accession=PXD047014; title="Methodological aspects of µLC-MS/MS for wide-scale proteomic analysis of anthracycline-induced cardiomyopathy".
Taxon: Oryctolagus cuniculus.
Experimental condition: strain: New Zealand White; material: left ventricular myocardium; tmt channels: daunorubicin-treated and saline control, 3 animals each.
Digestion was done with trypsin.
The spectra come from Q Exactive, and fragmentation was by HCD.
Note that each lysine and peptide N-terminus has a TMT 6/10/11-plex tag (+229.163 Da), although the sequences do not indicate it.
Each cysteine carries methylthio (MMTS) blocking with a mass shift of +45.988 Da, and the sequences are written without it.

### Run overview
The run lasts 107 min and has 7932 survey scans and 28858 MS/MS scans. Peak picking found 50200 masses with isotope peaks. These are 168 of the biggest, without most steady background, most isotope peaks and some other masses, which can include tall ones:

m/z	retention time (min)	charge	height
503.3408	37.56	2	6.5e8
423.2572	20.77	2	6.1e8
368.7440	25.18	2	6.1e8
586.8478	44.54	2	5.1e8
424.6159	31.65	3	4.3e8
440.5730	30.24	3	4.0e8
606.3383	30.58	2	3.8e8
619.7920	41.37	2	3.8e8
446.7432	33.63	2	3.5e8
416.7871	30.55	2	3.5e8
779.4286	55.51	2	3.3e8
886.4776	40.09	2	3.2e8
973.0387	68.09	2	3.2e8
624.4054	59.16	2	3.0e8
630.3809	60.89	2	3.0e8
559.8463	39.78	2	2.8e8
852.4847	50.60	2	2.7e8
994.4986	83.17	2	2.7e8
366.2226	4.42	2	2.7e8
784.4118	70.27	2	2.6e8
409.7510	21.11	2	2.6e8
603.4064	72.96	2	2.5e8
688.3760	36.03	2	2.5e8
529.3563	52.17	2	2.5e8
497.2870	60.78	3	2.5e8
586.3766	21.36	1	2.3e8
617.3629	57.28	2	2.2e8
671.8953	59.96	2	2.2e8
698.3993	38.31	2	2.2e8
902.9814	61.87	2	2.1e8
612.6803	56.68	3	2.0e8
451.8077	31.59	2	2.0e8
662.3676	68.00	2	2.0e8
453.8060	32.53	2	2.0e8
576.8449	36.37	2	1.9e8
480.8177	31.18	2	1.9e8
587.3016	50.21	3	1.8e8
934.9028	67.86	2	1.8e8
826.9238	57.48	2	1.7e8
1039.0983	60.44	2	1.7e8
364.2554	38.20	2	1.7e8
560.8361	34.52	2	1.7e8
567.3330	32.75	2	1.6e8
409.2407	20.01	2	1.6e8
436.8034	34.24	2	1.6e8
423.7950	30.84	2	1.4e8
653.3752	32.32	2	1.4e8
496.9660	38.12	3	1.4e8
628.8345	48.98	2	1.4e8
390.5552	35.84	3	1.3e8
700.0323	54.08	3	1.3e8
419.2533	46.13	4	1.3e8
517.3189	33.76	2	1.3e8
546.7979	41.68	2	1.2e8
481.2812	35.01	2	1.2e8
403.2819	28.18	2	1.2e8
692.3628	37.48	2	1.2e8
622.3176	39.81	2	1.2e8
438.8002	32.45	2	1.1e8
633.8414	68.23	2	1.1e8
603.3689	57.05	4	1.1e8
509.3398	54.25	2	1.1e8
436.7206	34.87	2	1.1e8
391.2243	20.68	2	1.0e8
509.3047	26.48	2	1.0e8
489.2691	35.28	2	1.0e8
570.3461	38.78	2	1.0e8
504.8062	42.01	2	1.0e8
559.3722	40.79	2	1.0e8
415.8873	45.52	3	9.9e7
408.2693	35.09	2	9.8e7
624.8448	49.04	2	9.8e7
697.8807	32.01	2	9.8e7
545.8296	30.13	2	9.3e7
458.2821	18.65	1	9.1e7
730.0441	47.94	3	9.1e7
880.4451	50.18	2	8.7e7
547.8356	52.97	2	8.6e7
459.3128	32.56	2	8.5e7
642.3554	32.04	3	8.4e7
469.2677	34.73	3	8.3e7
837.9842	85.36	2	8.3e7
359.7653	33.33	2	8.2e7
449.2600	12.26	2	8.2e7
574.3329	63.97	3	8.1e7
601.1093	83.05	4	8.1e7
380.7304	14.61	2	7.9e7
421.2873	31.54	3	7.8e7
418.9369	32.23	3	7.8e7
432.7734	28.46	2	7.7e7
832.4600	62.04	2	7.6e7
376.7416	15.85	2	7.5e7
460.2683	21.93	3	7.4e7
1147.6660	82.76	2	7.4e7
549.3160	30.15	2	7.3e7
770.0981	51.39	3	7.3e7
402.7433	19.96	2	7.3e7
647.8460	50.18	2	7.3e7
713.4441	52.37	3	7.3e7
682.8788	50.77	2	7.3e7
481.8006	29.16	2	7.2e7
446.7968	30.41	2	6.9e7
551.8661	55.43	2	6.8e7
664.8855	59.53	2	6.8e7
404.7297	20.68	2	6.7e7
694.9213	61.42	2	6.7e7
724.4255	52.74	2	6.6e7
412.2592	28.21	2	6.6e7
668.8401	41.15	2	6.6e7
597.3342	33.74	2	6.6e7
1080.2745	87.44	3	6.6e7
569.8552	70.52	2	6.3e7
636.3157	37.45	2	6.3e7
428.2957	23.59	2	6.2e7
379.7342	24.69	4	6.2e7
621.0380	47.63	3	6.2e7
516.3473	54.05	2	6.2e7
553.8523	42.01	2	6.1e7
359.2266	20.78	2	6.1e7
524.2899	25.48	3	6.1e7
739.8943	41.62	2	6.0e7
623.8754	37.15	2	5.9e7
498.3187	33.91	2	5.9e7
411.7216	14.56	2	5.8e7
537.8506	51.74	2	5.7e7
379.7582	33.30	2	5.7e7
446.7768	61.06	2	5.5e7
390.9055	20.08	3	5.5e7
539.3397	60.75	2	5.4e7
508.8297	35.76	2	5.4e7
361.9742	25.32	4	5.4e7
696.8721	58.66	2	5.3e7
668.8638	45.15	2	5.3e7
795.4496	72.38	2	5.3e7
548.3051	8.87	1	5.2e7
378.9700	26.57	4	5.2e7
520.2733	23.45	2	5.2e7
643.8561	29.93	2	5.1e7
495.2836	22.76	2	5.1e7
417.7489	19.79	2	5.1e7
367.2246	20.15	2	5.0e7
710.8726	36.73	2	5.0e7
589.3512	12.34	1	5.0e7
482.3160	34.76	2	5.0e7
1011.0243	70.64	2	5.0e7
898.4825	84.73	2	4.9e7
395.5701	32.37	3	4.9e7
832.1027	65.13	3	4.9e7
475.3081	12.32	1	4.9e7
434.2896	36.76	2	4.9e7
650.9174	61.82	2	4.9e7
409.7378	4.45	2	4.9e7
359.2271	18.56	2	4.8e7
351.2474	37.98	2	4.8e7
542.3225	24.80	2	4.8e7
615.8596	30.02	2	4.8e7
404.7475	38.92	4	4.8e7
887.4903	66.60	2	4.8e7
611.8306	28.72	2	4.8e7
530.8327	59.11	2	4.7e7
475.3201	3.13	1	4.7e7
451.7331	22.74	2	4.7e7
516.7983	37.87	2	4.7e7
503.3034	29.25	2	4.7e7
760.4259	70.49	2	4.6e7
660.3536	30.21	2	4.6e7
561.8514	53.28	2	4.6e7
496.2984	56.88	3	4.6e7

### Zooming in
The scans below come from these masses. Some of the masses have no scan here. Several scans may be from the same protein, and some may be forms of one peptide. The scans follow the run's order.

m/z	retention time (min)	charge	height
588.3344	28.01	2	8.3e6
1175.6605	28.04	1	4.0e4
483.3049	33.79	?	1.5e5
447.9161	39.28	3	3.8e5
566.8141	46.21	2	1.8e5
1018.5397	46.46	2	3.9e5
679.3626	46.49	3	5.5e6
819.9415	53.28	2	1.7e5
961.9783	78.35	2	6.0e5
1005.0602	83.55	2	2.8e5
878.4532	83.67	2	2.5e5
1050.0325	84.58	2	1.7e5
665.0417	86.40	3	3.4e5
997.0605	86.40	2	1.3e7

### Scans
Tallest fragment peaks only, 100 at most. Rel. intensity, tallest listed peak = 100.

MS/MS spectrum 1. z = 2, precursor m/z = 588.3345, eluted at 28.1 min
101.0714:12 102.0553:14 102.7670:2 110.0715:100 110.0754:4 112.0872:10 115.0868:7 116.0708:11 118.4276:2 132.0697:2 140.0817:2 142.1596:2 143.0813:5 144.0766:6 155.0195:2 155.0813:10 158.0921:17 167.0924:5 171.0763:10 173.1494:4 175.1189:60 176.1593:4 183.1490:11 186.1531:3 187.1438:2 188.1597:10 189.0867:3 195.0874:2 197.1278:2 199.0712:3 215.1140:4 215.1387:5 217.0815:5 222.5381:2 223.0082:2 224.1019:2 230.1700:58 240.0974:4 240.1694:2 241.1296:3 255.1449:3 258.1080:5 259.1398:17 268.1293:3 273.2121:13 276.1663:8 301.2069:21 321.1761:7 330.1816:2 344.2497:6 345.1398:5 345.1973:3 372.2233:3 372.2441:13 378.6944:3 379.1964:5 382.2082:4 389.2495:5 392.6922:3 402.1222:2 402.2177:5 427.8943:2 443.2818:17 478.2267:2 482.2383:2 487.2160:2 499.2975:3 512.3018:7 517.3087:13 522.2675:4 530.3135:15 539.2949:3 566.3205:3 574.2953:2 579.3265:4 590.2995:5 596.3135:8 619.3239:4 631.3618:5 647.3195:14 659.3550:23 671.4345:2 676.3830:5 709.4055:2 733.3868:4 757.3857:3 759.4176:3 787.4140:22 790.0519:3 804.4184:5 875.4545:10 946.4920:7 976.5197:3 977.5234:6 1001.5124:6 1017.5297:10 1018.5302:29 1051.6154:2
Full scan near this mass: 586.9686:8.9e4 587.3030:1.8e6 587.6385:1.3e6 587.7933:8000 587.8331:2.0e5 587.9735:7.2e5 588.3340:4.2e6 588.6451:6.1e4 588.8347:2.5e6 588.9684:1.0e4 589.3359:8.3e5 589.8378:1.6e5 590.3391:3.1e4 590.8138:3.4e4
Fragment assignments: 175.1189: y1 | 230.1700: cleaved tag | 659.3550: b5 | 787.4140: b6 | 301.2069: b1 | 158.0921: y1-17 | 259.1398: y2-17 | 443.2818: b3 | 530.3135: b4 | 102.0553: imm(E) | 273.2121: a1 | 372.2441: b2 | 517.3087: y4 | 101.0714: imm(Q) | 875.4545: y8 | 112.0872: imm(R-17) | 276.1663: y2 | 512.3018: b4-18 | 344.2497: a2 | 804.4184: y7 | 631.3618: a5 | 345.1398: int. SEQ | 389.2495: y3 | 579.3265: p-18(2+) | 733.3868: y6 | 759.4176: a6 | 372.2233: y3-17 | 499.2975: y4-18
Leading candidate: AAASEQLTR
Estimated probability: 99%
Runners-up: none in contention
From: Coiled-coil-helix-coiled-coil-helix domain containing 3 (CHCHD3, A0A5F9CZM2)

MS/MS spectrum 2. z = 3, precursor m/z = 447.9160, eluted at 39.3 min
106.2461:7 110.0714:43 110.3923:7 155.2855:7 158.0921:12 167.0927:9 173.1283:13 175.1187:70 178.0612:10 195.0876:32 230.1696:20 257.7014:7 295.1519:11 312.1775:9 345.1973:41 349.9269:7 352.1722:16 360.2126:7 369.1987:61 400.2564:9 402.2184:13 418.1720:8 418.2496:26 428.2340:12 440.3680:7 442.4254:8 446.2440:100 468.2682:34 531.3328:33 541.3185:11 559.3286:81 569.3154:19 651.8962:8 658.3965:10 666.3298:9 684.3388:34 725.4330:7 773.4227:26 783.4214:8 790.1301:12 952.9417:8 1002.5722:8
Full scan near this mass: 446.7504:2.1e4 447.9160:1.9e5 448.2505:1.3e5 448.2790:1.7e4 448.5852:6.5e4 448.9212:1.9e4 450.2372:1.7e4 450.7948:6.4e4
Fragment assignments: 446.2440: b2 | 559.3286: b3 | 175.1187: y1 | 369.1987: y3 | 110.0714: imm(H) | 345.1973: b1 | 468.2682: y4 | 684.3388: y6 | 531.3328: a3 | 195.0876: int. GH | 418.2496: a2 | 773.4227: b5 | 230.1696: cleaved tag | 569.3154: y5 | 352.1722: y3-17 | 428.2340: b2-18 | 158.0921: y1-17 | 295.1519: y2-17 | 541.3185: b3-18 | 658.3965: b4 | 167.0927: int. GH-28 | 312.1775: y2 | 666.3298: y6-18
Leading candidate: DTLVN(deam)TVGHR
Estimated probability: 99%
Runners-up: none in contention
From: Enoyl-CoA delta isomerase 1, mitochondrial (ECI1, G1U0Y6)

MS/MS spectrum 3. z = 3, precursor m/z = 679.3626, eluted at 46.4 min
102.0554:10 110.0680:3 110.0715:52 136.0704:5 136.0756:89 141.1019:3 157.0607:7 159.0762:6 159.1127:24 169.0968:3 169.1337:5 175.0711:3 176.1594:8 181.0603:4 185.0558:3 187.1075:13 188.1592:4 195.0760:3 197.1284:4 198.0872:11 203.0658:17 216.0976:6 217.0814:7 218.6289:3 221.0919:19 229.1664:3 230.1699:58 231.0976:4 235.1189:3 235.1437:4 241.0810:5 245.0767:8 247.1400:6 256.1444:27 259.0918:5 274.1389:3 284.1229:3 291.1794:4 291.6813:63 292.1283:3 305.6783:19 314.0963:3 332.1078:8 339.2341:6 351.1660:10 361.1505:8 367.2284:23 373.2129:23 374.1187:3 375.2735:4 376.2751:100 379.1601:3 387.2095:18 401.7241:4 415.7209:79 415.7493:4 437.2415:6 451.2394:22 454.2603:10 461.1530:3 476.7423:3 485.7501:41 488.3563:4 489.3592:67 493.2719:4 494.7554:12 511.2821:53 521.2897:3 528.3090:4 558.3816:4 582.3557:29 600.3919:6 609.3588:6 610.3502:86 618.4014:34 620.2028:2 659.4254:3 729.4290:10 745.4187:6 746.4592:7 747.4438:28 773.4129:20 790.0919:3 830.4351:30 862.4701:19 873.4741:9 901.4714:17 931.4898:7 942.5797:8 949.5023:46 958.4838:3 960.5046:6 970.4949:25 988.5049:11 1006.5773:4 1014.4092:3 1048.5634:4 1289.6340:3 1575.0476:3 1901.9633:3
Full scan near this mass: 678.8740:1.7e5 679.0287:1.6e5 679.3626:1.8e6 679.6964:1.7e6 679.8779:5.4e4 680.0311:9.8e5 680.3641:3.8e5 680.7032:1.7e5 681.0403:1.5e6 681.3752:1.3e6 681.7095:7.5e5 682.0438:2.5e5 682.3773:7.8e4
Fragment assignments: 376.2751: y1 | 136.0756: imm(Y) | 610.3502: b4 | 415.7209: b6(2+) | 489.3592: y2 | 230.1699: cleaved tag | 511.2821: b3 | 110.0715: imm(H) | 949.5023: y6 | 485.7501: b8-18(2+) | 618.4014: y3 | 830.4351: b6 | 582.3557: a4 | 747.4438: y4 | 256.1444: b3(2+) | 970.4949: b8-18 | 159.1127: int. SV-28 | 367.2284: b1 | 451.2394: b7(2+) | 773.4129: b5 | 862.4701: y5 | 305.6783: b4(2+) | 221.0919: int. YG | 387.2095: b5(2+) | 901.4714: b7 | 203.0658: int. SD | 187.1075: int. SV | 494.7554: b8(2+) | 988.5049: b8 | 198.0872: int. GAS-18 | 454.2603: b2 | 729.4290: y4-18 | 102.0554: imm(E) | 873.4741: a7 | 245.0767: int. DE | 332.1078: int. SDE | 931.4898: y6-18 | 217.0814: int. DE-28 | 216.0976: int. GAS | 600.3919: y3-18 | 745.4187: a5 | 159.0762: int. AS | 247.1400: b3-18(2+) | 339.2341: a1 | 960.5046: a8 | 259.0918: int. EE | 241.0810: int. EE-18 | 493.2719: b3-18 | 1048.5634: y7 | 231.0976: int. EE-28 | 175.0711: int. SD-28 | 169.0968: int. SV-18 | 379.1601: int. YGAS | 374.1187: int. DEE | 185.0558: int. SD-18 | 1289.6340: b11 | 292.1283: int. YGA | 461.1530: int. SDEE | 274.1389: int. SVS | 314.0963: int. SDE-18 | 218.6289: b2-18(2+)
Leading candidate: HSGVYGASVSDEELK
Estimated probability: 99%
Runners-up: none in contention
From: Coiled-coil-helix-coiled-coil-helix domain containing 3 (CHCHD3, A0A5F9CZM2)

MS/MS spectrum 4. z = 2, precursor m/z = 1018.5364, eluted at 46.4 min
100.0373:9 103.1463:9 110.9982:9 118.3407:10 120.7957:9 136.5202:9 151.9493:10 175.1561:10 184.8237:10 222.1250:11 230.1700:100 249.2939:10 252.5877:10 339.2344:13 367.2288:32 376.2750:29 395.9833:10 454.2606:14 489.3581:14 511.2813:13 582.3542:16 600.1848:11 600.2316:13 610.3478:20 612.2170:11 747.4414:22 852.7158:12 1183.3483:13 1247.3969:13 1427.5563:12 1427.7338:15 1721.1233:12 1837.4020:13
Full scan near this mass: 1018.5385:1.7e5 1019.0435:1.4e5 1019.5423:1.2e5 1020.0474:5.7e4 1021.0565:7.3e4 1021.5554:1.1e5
The same neutral mass as scan 3, in a different charge state and at about the same time. Recurring here: that scan's b1, b2, b3, b4, y1, y2 and y4.
Fragment assignments: 230.1700: cleaved tag | 367.2288: b1 | 376.2750: y1 | 747.4414: y4 | 610.3478: b4 | 582.3542: a4 | 489.3581: y2 | 454.2606: b2 | 339.2344: a1 | 511.2813: b3
Leading candidate: HSGVYGASVSDEELK
Estimated probability: 99%
Runners-up: none in contention
From: Coiled-coil-helix-coiled-coil-helix domain containing 3 (CHCHD3, A0A5F9CZM2)

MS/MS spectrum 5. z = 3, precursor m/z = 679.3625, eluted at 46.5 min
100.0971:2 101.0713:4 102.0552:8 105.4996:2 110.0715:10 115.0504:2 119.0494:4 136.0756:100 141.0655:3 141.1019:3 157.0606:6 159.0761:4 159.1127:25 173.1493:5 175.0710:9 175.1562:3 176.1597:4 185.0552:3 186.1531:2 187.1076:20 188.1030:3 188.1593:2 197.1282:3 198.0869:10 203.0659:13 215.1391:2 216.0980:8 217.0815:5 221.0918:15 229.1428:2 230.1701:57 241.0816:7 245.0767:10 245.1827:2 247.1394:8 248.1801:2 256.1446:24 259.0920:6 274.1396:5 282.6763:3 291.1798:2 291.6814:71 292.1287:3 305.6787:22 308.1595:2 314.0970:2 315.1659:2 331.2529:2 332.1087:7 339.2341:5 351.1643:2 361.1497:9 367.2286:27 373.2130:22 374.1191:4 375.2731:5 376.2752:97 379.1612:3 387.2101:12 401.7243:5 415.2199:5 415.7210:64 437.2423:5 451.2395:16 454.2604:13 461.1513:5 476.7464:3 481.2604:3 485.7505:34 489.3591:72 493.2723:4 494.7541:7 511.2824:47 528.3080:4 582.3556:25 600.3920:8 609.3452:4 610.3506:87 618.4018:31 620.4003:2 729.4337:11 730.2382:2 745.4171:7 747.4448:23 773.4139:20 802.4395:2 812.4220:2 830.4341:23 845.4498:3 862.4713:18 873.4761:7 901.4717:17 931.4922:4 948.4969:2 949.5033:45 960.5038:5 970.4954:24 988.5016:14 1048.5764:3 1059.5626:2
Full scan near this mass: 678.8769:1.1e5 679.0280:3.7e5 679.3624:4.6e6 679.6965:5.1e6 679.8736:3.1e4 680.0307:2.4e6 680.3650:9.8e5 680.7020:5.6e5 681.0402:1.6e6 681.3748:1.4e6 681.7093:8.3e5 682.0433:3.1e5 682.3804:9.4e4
Same precursor as scan 3 and at about the same time. Shared peaks include scan 3's b8(2+), y1, y2, y3, y4, y5, y6 and y7.
Fragment assignments: 136.0756: imm(Y) | 376.2752: y1 | 610.3506: b4 | 489.3591: y2 | 415.7210: b6(2+) | 230.1701: cleaved tag | 511.2824: b3 | 949.5033: y6 | 485.7505: b8-18(2+) | 618.4018: y3 | 367.2286: b1 | 159.1127: int. SV-28 | 582.3556: a4 | 970.4954: b8-18 | 256.1446: b3(2+) | 747.4448: y4 | 830.4341: b6 | 305.6787: b4(2+) | 773.4139: b5 | 187.1076: int. SV | 862.4713: y5 | 901.4717: b7 | 451.2395: b7(2+) | 221.0918: int. YG | 988.5016: b8 | 454.2604: b2 | 203.0659: int. SD | 387.2101: b5(2+) | 729.4337: y4-18 | 198.0869: int. GAS-18 | 110.0715: imm(H) | 245.0767: int. DE | 175.0710: int. SD-28 | 102.0552: imm(E) | 600.3920: y3-18 | 216.0980: int. GAS | 247.1394: b3-18(2+) | 241.0816: int. EE-18 | 494.7541: b8(2+) | 332.1087: int. SDE | 873.4761: a7 | 745.4171: a5 | 259.0920: int. EE | 339.2341: a1 | 461.1513: int. SDEE | 217.0815: int. DE-28 | 960.5038: a8 | 274.1396: int. SVS | 493.2723: b3-18 | 931.4922: y6-18 | 159.0761: int. AS | 374.1191: int. DEE | 379.1612: int. YGAS | 1048.5764: y7 | 292.1287: int. YGA | 141.0655: int. AS-18 | 845.4498: y5-17 | 185.0552: int. SD-18 | 802.4395: a6 | 245.1827: y2(2+) | 315.1659: int. GASV | 812.4220: b6-18 | 314.0970: int. SDE-18
Leading candidate: HSGVYGASVSDEELK
Estimated probability: 99%
Runners-up: none in contention
From: Coiled-coil-helix-coiled-coil-helix domain containing 3 (CHCHD3, A0A5F9CZM2)

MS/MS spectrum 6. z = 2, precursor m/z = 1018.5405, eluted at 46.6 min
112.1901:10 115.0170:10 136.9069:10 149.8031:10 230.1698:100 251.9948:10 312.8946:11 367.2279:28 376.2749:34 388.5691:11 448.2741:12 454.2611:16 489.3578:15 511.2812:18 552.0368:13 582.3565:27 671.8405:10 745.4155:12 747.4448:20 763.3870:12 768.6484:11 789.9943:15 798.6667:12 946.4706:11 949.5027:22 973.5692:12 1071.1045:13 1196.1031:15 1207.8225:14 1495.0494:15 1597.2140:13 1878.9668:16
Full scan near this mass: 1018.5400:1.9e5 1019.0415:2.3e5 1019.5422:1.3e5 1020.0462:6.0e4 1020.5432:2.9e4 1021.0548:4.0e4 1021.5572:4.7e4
Same neutral mass as scan 3, in a different charge state and at about the same time. Shared peaks include that scan's b1, b2, b3, y1, y2, y4 and y6.
Fragment assignments: 230.1698: cleaved tag | 376.2749: y1 | 367.2279: b1 | 949.5027: y6 | 747.4448: y4 | 511.2812: b3 | 454.2611: b2 | 489.3578: y2
Leading candidate: HSGVYGASVSDEELK
Estimated probability: 99%
Runners-up: none in contention
From: Coiled-coil-helix-coiled-coil-helix domain containing 3 (CHCHD3, A0A5F9CZM2)

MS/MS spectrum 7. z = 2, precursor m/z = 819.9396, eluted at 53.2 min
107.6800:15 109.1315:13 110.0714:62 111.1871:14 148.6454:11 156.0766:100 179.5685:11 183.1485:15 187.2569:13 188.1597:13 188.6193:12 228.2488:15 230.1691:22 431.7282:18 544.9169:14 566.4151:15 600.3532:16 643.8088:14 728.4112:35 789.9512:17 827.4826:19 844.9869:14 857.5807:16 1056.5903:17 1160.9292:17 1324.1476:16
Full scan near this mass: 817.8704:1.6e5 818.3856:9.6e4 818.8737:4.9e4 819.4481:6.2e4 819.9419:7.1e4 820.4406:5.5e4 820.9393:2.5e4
Fragment assignments: 156.0766: y1 | 110.0714: imm(H) | 728.4112: b4 | 230.1691: cleaved tag | 827.4826: b5 | 1056.5903: b7 | 600.3532: b3
Leading candidate: QELQVQTPLSEH at M+1
Estimated probability: 75%
Runners-up: none in contention
From: Family with sequence similarity 114 member A2 (FAM114A2, A0A5F9C8H7), if the peptide is right

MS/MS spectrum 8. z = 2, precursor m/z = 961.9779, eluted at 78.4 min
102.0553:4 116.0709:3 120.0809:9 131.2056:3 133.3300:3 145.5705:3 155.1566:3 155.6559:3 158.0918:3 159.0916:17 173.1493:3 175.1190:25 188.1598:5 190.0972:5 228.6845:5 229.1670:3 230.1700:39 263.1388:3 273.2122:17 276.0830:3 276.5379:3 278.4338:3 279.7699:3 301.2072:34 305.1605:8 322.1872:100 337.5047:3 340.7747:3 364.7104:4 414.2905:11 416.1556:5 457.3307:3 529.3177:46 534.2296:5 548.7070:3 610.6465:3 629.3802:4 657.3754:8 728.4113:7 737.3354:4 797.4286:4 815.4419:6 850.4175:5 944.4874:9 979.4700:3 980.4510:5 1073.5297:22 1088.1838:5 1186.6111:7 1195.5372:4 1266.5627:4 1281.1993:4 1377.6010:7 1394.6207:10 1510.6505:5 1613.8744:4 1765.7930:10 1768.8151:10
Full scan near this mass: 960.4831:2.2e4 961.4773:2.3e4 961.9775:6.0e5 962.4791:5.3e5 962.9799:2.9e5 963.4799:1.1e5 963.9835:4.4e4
Fragment assignments: 322.1872: y2 | 529.3177: b3 | 230.1700: cleaved tag | 301.2072: b1 | 175.1190: y1 | 1073.5297: b8 | 159.0916: imm(W) | 273.2122: a1 | 414.2905: b2 | 1394.6207: y11 | 944.4874: b7 | 120.0809: imm(F) | 305.1605: y2-17 | 657.3754: b4 | 728.4113: b5 | 1186.6111: b9 | 1377.6010: y11-17 | 815.4419: b6 | 534.2296: y4-17 | 850.4175: y6 | 416.1556: int. WND | 1266.5627: y10 | 737.3354: y5 | 102.0553: imm(E) | 1195.5372: y9 | 629.3802: a4 | 797.4286: b6-18 | 979.4700: y7 | 158.0918: y1-17
Leading candidate: ALDQASEEIWNDFR
Estimated probability: 99%
Runners-up: none in contention
From: Methionine aminopeptidase 2 (METAP2, G1U6X4)

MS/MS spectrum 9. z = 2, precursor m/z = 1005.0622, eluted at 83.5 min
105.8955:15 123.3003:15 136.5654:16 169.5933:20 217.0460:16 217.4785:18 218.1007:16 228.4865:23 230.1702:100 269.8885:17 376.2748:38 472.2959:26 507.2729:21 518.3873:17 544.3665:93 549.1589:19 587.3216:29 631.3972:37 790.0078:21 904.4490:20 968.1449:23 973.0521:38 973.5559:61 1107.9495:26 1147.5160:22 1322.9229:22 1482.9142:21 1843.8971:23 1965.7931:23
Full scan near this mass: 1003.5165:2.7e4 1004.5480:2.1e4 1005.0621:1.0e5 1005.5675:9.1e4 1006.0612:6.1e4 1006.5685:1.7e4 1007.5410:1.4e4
Fragment assignments: 230.1702: cleaved tag | 544.3665: y3 | 973.5559: p-64(2+) M+1 | 376.2748: y1 | 973.0521: p-64(2+) | 631.3972: y4 | 587.3216: b3 | 472.2959: b2
Leading candidate: LEDM(ox)GLVDLFSPAK
Estimated probability: 90%
Runners-up: none in contention
From: Antithrombin-III (SERPINC1, G1SIK0)

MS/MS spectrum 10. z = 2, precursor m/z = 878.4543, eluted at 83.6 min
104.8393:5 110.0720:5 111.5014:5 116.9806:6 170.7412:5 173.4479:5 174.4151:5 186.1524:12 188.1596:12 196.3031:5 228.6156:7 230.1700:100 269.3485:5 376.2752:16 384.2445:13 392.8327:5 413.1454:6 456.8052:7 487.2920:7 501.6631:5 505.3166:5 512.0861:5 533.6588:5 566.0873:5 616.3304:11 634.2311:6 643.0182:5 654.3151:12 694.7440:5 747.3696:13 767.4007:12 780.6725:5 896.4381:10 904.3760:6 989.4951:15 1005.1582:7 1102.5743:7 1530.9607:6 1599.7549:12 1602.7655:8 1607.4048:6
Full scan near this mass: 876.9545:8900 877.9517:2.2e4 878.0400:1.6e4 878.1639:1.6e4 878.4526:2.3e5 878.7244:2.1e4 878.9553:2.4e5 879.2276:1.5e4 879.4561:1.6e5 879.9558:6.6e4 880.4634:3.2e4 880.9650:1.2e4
Fragment assignments: 230.1700: cleaved tag | 376.2752: y1 | 989.4951: b7 | 384.2445: b2 | 747.3696: b5 | 654.3151: y3 | 767.4007: y4 | 616.3304: b4 | 896.4381: y5 | 487.2920: a3 | 1102.5743: b8 | 505.3166: y2
Leading candidate: PGMTMIEICEK
Estimated probability: 99%
Runners-up: none in contention
From: Methionine aminopeptidase 2 (METAP2, G1U6X4)

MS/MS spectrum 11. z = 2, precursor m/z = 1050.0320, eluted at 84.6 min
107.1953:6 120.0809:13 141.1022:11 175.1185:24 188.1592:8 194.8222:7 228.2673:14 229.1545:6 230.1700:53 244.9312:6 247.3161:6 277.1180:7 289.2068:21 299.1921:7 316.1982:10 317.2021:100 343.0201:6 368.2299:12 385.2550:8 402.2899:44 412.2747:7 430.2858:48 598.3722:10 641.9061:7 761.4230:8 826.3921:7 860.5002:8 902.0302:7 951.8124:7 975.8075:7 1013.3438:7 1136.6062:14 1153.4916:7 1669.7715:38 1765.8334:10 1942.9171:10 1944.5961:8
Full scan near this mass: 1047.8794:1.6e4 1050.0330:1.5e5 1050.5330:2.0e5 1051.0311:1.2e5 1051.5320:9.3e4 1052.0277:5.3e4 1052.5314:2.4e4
Fragment assignments: 317.2021: b1 | 230.1700: cleaved tag | 430.2858: b2 | 402.2899: a2 | 1669.7715: y14 | 175.1185: y1 | 289.2068: a1 | 1136.6062: y9 | 120.0809: imm(F) | 368.2299: y3-17 | 1765.8334: y15-17 | 598.3722: b4 | 385.2550: y3 | 860.5002: y7 | 761.4230: y6 | 277.1180: int. FE | 412.2747: b2-18
Leading candidate: SIPACTDFEVTQFPLR
Estimated probability: 99%
Runners-up: none in contention
From: SPARC-like protein 1 (SPARCL1, A0A5F9DFE0)

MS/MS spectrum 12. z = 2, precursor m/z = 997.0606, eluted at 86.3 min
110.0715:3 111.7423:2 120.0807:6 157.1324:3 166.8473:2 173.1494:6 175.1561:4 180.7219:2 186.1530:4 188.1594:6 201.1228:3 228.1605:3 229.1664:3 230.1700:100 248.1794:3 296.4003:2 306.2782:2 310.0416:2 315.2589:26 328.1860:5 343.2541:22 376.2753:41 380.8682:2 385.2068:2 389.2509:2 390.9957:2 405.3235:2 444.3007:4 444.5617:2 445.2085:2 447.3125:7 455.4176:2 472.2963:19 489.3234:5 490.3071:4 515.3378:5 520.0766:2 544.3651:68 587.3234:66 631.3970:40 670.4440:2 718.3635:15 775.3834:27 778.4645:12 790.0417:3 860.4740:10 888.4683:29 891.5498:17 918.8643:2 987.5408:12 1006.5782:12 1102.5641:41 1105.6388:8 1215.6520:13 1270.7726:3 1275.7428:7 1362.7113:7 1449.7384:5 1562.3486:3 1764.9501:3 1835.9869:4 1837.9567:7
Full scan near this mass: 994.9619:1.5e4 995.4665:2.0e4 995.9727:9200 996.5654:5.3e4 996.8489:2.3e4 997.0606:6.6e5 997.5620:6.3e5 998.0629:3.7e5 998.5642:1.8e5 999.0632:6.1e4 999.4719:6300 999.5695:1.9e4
Compared with scan 9, the neutral mass is about 16.00 Da lighter. Shared peaks include scan 9's b2, b3, y1, y3 and y4.
Fragment assignments: 230.1700: cleaved tag | 544.3651: y3 | 587.3234: b3 | 376.2753: y1 | 1102.5641: b8 | 631.3970: y4 | 888.4683: b6 | 775.3834: b5 | 315.2589: a1 | 343.2541: b1 | 472.2963: b2 | 891.5498: y6 | 718.3635: b4 | 1215.6520: b9 | 778.4645: y5 | 1006.5782: y7 | 987.5408: b7 | 860.4740: a6 | 1105.6388: y8 | 1362.7113: b10 | 447.3125: y2 | 1275.7428: y10 | 120.0807: imm(F) | 328.1860: int. LVD | 1449.7384: b11 | 444.3007: a2 | 385.2068: int. GLVD
Leading candidate: LEDMGLVDLFSPAK
Estimated probability: 99%
Runners-up: none in contention
From: Antithrombin-III (SERPINC1, G1SIK0)

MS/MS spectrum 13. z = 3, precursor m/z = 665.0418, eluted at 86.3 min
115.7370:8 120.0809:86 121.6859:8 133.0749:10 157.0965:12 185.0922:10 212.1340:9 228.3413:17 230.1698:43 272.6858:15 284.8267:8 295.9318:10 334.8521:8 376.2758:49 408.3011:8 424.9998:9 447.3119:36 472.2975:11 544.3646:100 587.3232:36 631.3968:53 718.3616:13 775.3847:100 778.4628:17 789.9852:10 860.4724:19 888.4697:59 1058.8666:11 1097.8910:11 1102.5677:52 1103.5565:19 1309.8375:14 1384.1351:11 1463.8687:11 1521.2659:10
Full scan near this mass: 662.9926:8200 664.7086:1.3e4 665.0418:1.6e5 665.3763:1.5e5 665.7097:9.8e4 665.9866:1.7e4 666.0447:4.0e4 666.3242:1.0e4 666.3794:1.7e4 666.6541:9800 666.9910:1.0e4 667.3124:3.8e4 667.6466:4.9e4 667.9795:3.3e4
The same neutral mass as scan 12, in a different charge state and at about the same time. Recurring here: that scan's b5, b6, b8, y1, y2, y3, y4 and y5.
Fragment assignments: 544.3646: y3 | 775.3847: b5 | 120.0809: imm(F) | 888.4697: b6 | 631.3968: y4 | 1102.5677: b8 | 376.2758: y1 | 230.1698: cleaved tag | 447.3119: y2 | 587.3232: b3 | 860.4724: a6 | 778.4628: y5 | 272.6858: y3(2+) | 718.3616: b4 | 157.0965: int. SP-28 | 472.2975: b2 | 185.0922: int. SP
Leading candidate: LEDMGLVDLFSPAK
Estimated probability: 99%
Runners-up: none in contention
From: Antithrombin-III (SERPINC1, G1SIK0)

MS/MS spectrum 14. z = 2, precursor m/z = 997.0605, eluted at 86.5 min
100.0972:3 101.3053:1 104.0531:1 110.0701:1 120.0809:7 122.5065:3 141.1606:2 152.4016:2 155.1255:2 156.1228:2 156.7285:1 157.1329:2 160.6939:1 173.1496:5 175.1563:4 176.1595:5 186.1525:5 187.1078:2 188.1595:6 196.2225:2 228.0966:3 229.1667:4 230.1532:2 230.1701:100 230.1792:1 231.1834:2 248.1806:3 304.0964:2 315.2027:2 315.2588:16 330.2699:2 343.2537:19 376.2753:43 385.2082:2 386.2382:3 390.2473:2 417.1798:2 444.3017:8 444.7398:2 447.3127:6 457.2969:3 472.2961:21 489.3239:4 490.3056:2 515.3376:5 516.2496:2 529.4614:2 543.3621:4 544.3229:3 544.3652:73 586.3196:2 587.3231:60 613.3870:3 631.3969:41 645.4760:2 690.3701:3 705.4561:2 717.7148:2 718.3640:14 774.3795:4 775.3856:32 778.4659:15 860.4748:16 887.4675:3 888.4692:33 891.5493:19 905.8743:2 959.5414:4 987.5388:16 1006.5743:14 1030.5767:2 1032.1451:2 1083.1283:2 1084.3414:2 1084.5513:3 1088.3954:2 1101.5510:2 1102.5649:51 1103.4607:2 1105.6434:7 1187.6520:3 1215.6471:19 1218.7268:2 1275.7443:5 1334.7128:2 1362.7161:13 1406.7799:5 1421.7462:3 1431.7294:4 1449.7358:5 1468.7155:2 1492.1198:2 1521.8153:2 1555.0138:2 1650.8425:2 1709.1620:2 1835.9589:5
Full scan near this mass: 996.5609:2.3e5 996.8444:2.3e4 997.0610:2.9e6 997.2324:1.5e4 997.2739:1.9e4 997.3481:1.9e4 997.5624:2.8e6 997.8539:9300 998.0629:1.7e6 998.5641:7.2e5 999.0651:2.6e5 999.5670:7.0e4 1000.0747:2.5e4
Same precursor as scan 12 and at about the same time. Recurring here: scan 12's y2, y3, y4, y5, y6, y7, y8 and y10.
Fragment assignments: 230.1701: cleaved tag | 544.3652: y3 | 587.3231: b3 | 1102.5649: b8 | 376.2753: y1 | 631.3969: y4 | 888.4692: b6 | 775.3856: b5 | 472.2961: b2 | 891.5493: y6 | 1215.6471: b9 | 343.2537: b1 | 315.2588: a1 | 860.4748: a6 | 987.5388: b7 | 778.4659: y5 | 1006.5743: y7 | 718.3640: b4 | 1362.7161: b10 | 444.3017: a2 | 1105.6434: y8 | 120.0809: imm(F) | 447.3127: y2 | 1406.7799: y11 | 1449.7358: b11 | 1275.7443: y10 | 1431.7294: b11-18 | 959.5414: a7 | 1187.6520: a9 | 544.3229: y8-18(2+) | 1084.5513: b8-18 | 690.3701: a4 | 613.3870: y4-18 | 1421.7462: a11 | 1218.7268: y9 | 385.2082: int. GLVD | 1521.8153: y12 | 417.1798: int. DMGL | 1334.7128: a10 | 304.0964: int. DMG | 104.0531: imm(M)
Leading candidate: LEDMGLVDLFSPAK
Estimated probability: 99%
Runners-up: none in contention
From: Antithrombin-III (SERPINC1, G1SIK0)

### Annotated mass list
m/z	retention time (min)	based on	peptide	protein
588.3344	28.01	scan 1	AAASEQLTR	CHCHD3
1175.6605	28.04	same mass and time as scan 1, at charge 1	AAASEQLTR	CHCHD3
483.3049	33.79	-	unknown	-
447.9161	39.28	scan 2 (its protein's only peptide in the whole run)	DTLVN(deam)TVGHR	ECI1 (rests on one peptide)
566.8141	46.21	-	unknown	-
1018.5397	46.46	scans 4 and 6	HSGVYGASVSDEELK	CHCHD3
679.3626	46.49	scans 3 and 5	HSGVYGASVSDEELK	CHCHD3
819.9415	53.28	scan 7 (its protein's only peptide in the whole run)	QELQVQTPLSEH at M+1 (uncertain)	FAM114A2, if the peptide is right (rests on one peptide)
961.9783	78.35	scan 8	ALDQASEEIWNDFR	METAP2
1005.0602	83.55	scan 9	LEDM(ox)GLVDLFSPAK	SERPINC1
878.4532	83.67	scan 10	PGMTMIEICEK	METAP2
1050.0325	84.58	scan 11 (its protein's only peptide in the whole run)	SIPACTDFEVTQFPLR	SPARCL1 (rests on one peptide)
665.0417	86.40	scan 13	LEDMGLVDLFSPAK	SERPINC1
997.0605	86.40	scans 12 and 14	LEDMGLVDLFSPAK	SERPINC1

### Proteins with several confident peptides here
- Scans 1, 3, 4, 5 and 6: 2 peptides of Coiled-coil-helix-coiled-coil-helix domain containing 3 (CHCHD3, A0A5F9CZM2). These scans cover residues 49-63 and 96-104 of its 351 residues.
- Scans 8 and 10: 2 peptides of Methionine aminopeptidase 2 (METAP2, G1U6X4). These scans cover residues 158-171 and 190-200 of its 479 residues.